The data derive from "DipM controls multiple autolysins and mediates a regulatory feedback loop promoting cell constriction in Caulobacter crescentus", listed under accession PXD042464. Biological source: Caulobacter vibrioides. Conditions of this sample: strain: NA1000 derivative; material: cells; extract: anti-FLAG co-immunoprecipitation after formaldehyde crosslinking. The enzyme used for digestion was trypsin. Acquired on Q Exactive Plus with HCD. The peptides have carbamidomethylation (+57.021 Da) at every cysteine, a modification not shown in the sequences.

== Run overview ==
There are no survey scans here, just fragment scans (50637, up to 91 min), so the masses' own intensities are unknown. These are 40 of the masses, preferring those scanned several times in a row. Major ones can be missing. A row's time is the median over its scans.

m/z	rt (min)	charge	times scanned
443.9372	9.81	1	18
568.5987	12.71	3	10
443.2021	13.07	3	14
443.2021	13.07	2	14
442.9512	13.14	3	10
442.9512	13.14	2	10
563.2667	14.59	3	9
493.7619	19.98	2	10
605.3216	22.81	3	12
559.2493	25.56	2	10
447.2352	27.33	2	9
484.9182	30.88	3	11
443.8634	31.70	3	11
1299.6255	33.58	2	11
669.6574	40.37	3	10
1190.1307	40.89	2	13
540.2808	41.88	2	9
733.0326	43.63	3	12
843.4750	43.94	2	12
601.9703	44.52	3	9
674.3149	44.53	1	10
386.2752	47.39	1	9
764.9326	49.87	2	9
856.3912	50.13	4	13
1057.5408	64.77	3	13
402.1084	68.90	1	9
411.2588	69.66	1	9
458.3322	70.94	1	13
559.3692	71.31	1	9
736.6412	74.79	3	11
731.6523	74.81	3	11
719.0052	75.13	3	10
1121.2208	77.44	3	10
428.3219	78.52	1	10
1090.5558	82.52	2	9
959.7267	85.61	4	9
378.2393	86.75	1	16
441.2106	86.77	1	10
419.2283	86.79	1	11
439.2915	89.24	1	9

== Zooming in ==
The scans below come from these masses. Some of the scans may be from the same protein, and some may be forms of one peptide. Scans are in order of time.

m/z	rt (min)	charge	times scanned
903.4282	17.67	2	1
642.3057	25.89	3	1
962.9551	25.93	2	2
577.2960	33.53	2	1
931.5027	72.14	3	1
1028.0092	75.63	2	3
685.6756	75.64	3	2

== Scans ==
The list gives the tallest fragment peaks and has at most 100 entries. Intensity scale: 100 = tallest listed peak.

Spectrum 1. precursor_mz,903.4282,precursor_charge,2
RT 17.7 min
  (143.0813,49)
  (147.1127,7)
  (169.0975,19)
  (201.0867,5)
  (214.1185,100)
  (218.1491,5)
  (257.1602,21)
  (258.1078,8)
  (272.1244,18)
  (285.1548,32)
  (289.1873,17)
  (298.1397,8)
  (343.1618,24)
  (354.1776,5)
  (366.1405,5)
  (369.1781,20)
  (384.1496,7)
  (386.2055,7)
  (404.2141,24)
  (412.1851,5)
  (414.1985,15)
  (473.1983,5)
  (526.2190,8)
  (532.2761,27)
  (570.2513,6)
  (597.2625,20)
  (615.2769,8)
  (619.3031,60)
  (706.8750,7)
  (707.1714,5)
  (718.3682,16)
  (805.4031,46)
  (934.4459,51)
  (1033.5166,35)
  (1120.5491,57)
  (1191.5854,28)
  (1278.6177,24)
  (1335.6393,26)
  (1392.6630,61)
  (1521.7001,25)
Interpreted peaks: 147.1127 y1 +K; 218.1491 y2 +A; 289.1873 y3 +A; 404.2141 y4 +D; 532.2761 y6 +GA; 619.3031 y7 +S; 718.3682 y8 +V; 805.4031 y9 +S; 934.4459 y10 +E; 1033.5166 y11 +V; 1120.5491 y12 +S; 1191.5854 y13 +A; 1278.6177 y14 +S; 1335.6393 y15 +G; 1392.6630 y16 +G; 1521.7001 y17 +E; 143.0813 b2 +AA; 214.1185 b3 +A; 285.1548 b4 +A; 414.1985 b5 +E; 615.2769 b8 +GGS; 386.2055 y4-H2O; 597.2625 b8-H2O; 257.1602 a4; 201.0867 int(AE); 258.1078 int(AEG); 272.1244 int(AAE); 343.1618 int(AAAE)
Plausible peptides:
  AAAAEGGSASVESVSGADAAK | near certain

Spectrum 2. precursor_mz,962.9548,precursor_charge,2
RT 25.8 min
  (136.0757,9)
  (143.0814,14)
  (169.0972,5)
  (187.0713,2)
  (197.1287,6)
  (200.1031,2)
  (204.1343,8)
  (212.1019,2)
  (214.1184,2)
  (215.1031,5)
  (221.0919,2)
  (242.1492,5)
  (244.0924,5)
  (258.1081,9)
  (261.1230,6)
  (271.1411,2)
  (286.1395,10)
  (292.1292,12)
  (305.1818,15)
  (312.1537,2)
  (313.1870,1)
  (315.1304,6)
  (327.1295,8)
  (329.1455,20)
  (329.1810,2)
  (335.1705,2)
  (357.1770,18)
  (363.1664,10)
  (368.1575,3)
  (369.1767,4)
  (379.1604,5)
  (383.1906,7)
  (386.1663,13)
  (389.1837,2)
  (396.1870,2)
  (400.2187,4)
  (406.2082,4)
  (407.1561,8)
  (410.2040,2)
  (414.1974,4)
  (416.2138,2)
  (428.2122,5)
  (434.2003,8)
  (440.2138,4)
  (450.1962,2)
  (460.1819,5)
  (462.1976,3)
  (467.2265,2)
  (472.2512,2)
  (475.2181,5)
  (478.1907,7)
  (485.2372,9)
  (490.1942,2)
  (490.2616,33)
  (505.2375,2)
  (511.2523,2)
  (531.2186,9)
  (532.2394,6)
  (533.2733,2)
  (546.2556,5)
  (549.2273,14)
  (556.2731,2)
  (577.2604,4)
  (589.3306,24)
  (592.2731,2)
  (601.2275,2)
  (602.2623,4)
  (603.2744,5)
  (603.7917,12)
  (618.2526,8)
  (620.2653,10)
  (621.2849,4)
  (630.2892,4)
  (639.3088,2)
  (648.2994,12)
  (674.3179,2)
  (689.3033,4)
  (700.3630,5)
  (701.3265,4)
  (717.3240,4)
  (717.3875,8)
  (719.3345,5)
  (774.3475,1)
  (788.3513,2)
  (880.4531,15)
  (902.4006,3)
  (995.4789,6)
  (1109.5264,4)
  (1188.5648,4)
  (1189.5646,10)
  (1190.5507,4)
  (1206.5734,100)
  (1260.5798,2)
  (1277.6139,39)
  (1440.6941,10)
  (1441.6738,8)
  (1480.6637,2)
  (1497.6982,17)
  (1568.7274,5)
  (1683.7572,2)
Interpreted peaks: 204.1343 y2 +GK; 305.1818 y3 +T; 490.2616 y5 +GQ; 589.3306 y6 +V; 717.3875 y7 +Q; 880.4531 y8 +Y; 995.4789 y9 +D; 1109.5264 y10 +N; 1206.5734 y11 +P; 603.7917 y11++; 1277.6139 y12 +A; 639.3088 y12++; 1497.6982 y14 +GY; 1568.7274 y15 +A; 1683.7572 y16 +D; 143.0814 b2 +AA; 242.1492 b3 +V; 357.1770 b4 +D; 428.2122 b5 +A; 485.2372 b6 +G; 648.2994 b7 +Y; 719.3345 b8 +A; 416.2138 y4-NH3; 472.2512 y5-H2O; 700.3630 y7-NH3; 546.2556 y10-H2O++; 1188.5648 y11-H2O; 1260.5798 y12-NH3; 1480.6637 y14-NH3; 410.2040 b5-H2O; 467.2265 b6-H2O; 630.2892 b7-H2O; 701.3265 b8-H2O; 329.1810 a4; 400.2187 a5; 169.0972 int(AP); 187.0713 int(DA); 212.1019 int(PN); 215.1031 int(VD); 221.0919 int(GY); 244.0924 int(DAG); 286.1395 int(AVD); 292.1292 int(YQ); 327.1295 int(PND); 363.1664 int(AGYA); 389.1837 int(GYAP); 407.1561 int(DYQ); 490.1942 int(PNDY); 618.2526 int(PNDYQ); 717.3240 int(PNDYQV); 136.0757 Imm-Y
Plausible peptides:
  AAVDAGYAPNDYQVGQTGK | near certain

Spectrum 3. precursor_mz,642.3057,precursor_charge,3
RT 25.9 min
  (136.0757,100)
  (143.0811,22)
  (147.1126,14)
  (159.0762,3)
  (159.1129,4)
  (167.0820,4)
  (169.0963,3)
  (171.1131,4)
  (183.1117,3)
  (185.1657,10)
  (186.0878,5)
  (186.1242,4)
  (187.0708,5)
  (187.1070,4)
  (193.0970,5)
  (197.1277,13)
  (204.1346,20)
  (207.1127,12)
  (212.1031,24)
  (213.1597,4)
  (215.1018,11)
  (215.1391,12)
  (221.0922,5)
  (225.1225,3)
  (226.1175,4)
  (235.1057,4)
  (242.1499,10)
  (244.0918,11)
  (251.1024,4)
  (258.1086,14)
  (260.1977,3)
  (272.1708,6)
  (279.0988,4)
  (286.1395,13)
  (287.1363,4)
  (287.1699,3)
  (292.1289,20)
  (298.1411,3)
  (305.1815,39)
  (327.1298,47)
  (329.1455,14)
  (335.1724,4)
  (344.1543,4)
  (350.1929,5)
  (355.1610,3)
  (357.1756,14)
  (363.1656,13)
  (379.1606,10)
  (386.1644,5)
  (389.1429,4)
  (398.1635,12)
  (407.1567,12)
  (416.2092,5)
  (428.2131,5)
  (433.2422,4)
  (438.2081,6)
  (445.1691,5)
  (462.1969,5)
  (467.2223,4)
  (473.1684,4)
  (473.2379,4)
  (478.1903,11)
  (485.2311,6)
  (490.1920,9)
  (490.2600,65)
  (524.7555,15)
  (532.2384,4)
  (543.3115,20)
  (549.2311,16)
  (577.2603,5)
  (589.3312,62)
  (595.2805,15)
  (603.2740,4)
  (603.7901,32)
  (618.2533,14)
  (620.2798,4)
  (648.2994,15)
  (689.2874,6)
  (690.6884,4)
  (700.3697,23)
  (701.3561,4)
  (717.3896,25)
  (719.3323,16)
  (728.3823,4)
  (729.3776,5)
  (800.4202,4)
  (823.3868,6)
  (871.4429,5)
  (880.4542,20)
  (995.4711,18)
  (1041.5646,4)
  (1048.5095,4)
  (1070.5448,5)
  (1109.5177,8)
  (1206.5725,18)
Same neutral mass as scan 2, at another charge and at about the same time. Recurring here: that scan's y5, y6, y7, y8, y9, y10, y11 and y11++.
Interpreted peaks: 147.1126 y1 +K; 204.1346 y2 +G; 305.1815 y3 +T; 433.2422 y4 +Q; 490.2600 y5 +G; 589.3312 y6 +V; 717.3896 y7 +Q; 880.4542 y8 +Y; 995.4711 y9 +D; 1109.5177 y10 +N; 1206.5725 y11 +P; 603.7901 y11++; 143.0811 b2 +AA; 242.1499 b3 +V; 357.1756 b4 +D; 428.2131 b5 +A; 485.2311 b6 +G; 648.2994 b7 +Y; 719.3323 b8 +A; 186.1242 y2-H2O; 187.1070 y2-NH3; 287.1699 y3-H2O; 416.2092 y4-NH3; 473.2379 y5-NH3; 700.3697 y7-NH3; 350.1929 y7-H2O++; 595.2805 y11-NH3++; 467.2223 b6-H2O; 159.0762 int(TG); 169.0963 int(AP); 171.1131 int(AV); 186.0878 int(GQ); 187.0708 int(DA); 193.0970 int(GY-CO); 207.1127 int(YA-CO); 212.1031 int(PN); 215.1018 int(VD); 221.0922 int(GY); 235.1057 int(YA); 244.0918 int(DAG); 251.1024 int(DY-CO); 279.0988 int(DY); 286.1395 int(AVD); 287.1363 int(GQT); 292.1289 int(YQ); 327.1298 int(PND); 344.1543 int(GQTG); 363.1656 int(AGYA); 398.1635 int(APND); 407.1567 int(DYQ); 490.1920 int(PNDY); 618.2533 int(PNDYQ); 136.0757 Imm-Y
Plausible peptides:
  AAVDAGYAPNDYQVGQTGK | near certain

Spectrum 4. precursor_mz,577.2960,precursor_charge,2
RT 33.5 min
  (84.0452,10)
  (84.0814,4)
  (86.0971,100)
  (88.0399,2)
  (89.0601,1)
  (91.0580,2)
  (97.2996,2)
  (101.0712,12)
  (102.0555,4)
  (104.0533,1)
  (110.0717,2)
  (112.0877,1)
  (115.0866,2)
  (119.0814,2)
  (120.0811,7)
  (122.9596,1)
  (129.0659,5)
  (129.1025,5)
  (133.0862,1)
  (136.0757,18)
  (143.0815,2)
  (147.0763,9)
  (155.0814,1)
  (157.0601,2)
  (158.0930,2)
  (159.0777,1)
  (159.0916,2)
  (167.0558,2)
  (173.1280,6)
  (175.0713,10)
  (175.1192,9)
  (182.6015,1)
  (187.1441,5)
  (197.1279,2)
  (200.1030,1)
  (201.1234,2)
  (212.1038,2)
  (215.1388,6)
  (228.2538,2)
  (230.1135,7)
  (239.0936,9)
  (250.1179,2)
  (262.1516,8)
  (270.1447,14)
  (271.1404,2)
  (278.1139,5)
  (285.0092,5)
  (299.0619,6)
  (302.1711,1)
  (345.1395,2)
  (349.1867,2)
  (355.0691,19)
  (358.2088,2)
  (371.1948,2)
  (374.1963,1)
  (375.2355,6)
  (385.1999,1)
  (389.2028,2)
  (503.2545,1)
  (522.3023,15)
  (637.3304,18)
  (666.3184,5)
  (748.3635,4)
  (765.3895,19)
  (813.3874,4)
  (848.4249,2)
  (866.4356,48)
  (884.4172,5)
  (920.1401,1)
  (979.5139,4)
Interpreted peaks: 175.1192 y1 +R; 262.1516 y2 +S; 375.2355 y3 +I; 522.3023 y4 +F; 637.3304 y5 +D; 765.3895 y6 +Q; 866.4356 y7 +T; 979.5139 y8 +I; 175.0713 b2 +SS; 389.2028 b4 +IT; 158.0930 y1-NH3; 358.2088 y3-NH3; 748.3635 y6-NH3; 374.1963 y6-H2O++; 848.4249 y7-H2O; 157.0601 b2-H2O; 270.1447 b3-H2O; 371.1948 b4-H2O; 147.0763 a2; 173.1280 int(SI-CO); 187.1441 int(IT-CO); 197.1279 int(IT-H2O); 201.1234 int(SI); 212.1038 int(TQ-H2O); 215.1388 int(IT); 230.1135 int(TQ); 302.1711 int(SIT); 345.1395 int(TQD); 84.0452 Imm-Q-NH3; 86.0971 Imm-L/I; 88.0399 Imm-D; 101.0712 Imm-Q; 112.0877 Imm-R-NH3; 120.0811 Imm-F
Plausible peptides:
  SSITQDFISR | near certain

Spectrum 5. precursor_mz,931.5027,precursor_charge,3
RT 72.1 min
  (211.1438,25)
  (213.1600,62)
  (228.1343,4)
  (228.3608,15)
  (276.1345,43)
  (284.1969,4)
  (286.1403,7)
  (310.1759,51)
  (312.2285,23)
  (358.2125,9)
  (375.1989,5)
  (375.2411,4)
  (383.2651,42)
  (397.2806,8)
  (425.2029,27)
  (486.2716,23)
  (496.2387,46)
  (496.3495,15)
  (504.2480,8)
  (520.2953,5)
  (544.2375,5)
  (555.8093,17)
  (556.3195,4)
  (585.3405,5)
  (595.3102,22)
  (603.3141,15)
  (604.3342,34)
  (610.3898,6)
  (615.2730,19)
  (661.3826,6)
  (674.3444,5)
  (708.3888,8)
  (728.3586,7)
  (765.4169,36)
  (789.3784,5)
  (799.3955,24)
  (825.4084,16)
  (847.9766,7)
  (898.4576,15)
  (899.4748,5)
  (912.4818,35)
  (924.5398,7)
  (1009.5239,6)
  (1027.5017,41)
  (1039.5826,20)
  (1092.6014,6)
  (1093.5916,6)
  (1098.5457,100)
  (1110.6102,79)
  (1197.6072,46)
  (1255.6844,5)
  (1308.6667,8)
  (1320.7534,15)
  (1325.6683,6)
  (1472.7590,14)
Interpreted peaks: 310.1759 y2 +YK; 425.2029 y3 +D; 496.2387 y4 +A; 595.3102 y5 +V; 708.3888 y6 +L; 765.4169 y7 +G; 912.4818 y8 +F; 1027.5017 y9 +D; 1098.5457 y10 +A; 1197.6072 y11 +V; 1325.6683 y12 +Q; 1472.7590 y13 +F; 213.1600 b2 +VI; 312.2285 b3 +V; 383.2651 b4 +A; 496.3495 b5 +I; 610.3898 b6 +N; 924.5398 b9 +KDA; 1039.5826 b10 +D; 520.2953 b10++; 1110.6102 b11 +A; 555.8093 b11++; 604.3342 b12++ +P; 1320.7534 b13 +I; 847.9766 b16++ +FQV; 1308.6667 y12-NH3; 728.3586 y13-NH3++; 1092.6014 b11-H2O; 1093.5916 b11-NH3; 211.1438 int(PI); 228.1343 int(IN); 276.1345 int(FQ); 284.1969 int(IVA); 286.1403 int(VAD); 358.2125 int(PIF); 397.2806 int(IVAI); 486.2716 int(PIFQ); 585.3405 int(PIFQV)
Plausible peptides:
  VIVAINKDADAPIFQVADFGLVADYK | near certain

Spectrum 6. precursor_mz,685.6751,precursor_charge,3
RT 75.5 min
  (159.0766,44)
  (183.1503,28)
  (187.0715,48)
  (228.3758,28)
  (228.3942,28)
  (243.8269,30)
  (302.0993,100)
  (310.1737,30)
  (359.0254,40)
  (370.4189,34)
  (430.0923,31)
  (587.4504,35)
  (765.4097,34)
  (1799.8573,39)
Against scan 5, this peptide measures about 737.48 Da lighter. Recurring here: scan 5's y2 and y7. Moved by the same mass: that scan's b10 to 302.0993 (b3 here).
Interpreted peaks: 310.1737 y2 +YK; 765.4097 y7; 187.0715 b2 +DA; 302.0993 b3 +D; 159.0766 a2
Plausible peptides:
  DADAPIFQVADFGLVADYK | toss-up

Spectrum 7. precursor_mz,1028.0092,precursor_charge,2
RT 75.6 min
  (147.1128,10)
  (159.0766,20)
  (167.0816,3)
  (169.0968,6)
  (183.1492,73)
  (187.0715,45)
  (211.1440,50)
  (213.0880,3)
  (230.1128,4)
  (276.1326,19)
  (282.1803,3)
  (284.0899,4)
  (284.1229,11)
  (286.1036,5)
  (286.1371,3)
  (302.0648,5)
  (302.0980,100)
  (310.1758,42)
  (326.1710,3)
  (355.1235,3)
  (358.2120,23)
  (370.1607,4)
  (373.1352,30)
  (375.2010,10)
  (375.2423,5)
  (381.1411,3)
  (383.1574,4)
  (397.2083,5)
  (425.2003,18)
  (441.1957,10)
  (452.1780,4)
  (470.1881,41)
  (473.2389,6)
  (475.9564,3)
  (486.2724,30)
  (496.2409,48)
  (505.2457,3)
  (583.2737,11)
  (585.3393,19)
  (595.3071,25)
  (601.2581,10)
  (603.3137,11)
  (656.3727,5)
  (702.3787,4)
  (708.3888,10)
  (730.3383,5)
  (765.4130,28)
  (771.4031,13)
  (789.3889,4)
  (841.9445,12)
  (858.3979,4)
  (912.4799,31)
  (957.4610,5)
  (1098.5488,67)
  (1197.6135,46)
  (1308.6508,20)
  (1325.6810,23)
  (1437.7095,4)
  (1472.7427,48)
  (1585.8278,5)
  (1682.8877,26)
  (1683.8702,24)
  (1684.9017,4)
Against scan 5, this peptide measures about 737.48 Da lighter. The peaks in common include scan 5's y5, y6, y7, y8, y10, y11, y12 and y13. Shifted by that mass: that scan's b10 to 302.0980 (b3 here), b11 to 373.1352 (b4 here), b13 to 583.2737 (b6 here).
Interpreted peaks: 147.1128 y1 +K; 310.1758 y2 +Y; 425.2003 y3 +D; 496.2409 y4 +A; 595.3071 y5 +V; 708.3888 y6 +L; 765.4130 y7 +G; 912.4799 y8 +F; 1098.5488 y10 +AD; 1197.6135 y11 +V; 1325.6810 y12 +Q; 1472.7427 y13 +F; 1585.8278 y14 +I; 1682.8877 y15 +P; 841.9445 y15++; 187.0715 b2 +DA; 302.0980 b3 +D; 373.1352 b4 +A; 470.1881 b5 +P; 583.2737 b6 +I; 730.3383 b7 +F; 858.3979 b8 +Q; 957.4610 b9 +V; 505.2457 y9-H2O++; 1308.6508 y12-NH3; 284.0899 b3-H2O; 355.1235 b4-H2O; 452.1780 b5-H2O; 159.0766 a2; 169.0968 int(AP); 183.1492 int(PI-CO); 211.1440 int(PI); 276.1326 int(FQ); 282.1803 int(API); 284.1229 int(DAP); 286.1371 int(VAD); 358.2120 int(PIF); 375.2010 int(FQV); 397.2083 int(DAPI); 486.2724 int(PIFQ); 585.3393 int(PIFQV); 656.3727 int(PIFQVA)
Plausible peptides:
  DADAPIFQVADFGLVADYK | near certain

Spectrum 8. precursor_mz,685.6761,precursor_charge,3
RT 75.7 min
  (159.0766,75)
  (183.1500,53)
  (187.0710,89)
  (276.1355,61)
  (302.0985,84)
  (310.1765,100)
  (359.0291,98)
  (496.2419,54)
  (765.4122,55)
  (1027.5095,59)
The same neutral mass as scan 7, in a different charge state and at about the same time. Shared peaks include that scan's b2, b3, y2, y4 and y7.
Interpreted peaks: 310.1765 y2 +YK; 496.2419 y4 +AD; 765.4122 y7 +GLV; 1027.5095 y9 +DF; 187.0710 b2 +DA; 302.0985 b3 +D; 159.0766 a2; 276.1355 int(FQ)
Plausible peptides:
  DADAPIFQVADFGLVADYK | very likely

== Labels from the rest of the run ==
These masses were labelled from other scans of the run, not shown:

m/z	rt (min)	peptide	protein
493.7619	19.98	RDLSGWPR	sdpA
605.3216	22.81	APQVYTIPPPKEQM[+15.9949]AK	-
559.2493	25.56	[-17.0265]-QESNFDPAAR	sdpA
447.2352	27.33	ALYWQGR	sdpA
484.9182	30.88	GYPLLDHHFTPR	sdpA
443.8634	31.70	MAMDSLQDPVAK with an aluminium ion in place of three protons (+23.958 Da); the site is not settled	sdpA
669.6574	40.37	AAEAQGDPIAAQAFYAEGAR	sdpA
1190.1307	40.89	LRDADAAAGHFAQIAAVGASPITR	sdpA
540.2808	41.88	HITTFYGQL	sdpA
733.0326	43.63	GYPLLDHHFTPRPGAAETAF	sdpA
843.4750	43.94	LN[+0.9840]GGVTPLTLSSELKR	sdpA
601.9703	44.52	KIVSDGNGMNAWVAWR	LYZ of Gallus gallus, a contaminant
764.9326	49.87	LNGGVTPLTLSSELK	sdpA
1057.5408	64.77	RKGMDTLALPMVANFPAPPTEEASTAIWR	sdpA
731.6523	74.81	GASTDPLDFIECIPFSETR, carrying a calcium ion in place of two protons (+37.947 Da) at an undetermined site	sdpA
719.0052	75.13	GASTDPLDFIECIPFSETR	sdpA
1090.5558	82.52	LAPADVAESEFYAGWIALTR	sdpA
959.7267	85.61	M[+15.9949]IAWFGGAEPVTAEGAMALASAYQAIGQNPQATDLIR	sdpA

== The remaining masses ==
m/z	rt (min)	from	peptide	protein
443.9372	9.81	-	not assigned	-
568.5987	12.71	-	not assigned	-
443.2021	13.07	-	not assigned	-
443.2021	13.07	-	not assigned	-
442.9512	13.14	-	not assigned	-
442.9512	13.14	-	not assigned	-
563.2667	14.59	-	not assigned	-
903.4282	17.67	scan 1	AAAAEGGSASVESVSGADAAK	Electron transfer flavoprotein subunit alpha (A0A0H3C7R1)
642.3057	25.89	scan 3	AAVDAGYAPNDYQVGQTGK	Electron transfer flavoprotein subunit alpha (A0A0H3C7R1)
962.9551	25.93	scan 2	AAVDAGYAPNDYQVGQTGK	Electron transfer flavoprotein subunit alpha (A0A0H3C7R1)
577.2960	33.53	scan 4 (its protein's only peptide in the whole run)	SSITQDFISR	TonB-dependent receptor (A0A0H3C4Q2) (rests on one peptide)
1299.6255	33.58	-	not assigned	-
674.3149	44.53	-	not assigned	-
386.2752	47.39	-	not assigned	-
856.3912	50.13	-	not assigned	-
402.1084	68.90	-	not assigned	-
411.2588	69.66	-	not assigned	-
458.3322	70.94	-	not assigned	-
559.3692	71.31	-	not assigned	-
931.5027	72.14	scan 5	VIVAINKDADAPIFQVADFGLVADYK	Electron transfer flavoprotein subunit alpha (A0A0H3C7R1)
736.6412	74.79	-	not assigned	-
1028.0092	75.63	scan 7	DADAPIFQVADFGLVADYK	Electron transfer flavoprotein subunit alpha (A0A0H3C7R1)
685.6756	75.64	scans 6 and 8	DADAPIFQVADFGLVADYK	Electron transfer flavoprotein subunit alpha (A0A0H3C7R1)
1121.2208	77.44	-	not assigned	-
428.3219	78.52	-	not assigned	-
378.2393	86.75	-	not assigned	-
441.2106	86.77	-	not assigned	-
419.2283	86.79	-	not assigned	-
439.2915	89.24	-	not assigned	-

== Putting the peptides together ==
- Scans 1, 2, 3, 5, 7 and 8: 4 peptides of Electron transfer flavoprotein subunit alpha (CCNA_00763, A0A0H3C7R1). These scans cover residues 153-173, 228-246 and 273-298 of its 313 residues. Scan 6 may belong here too.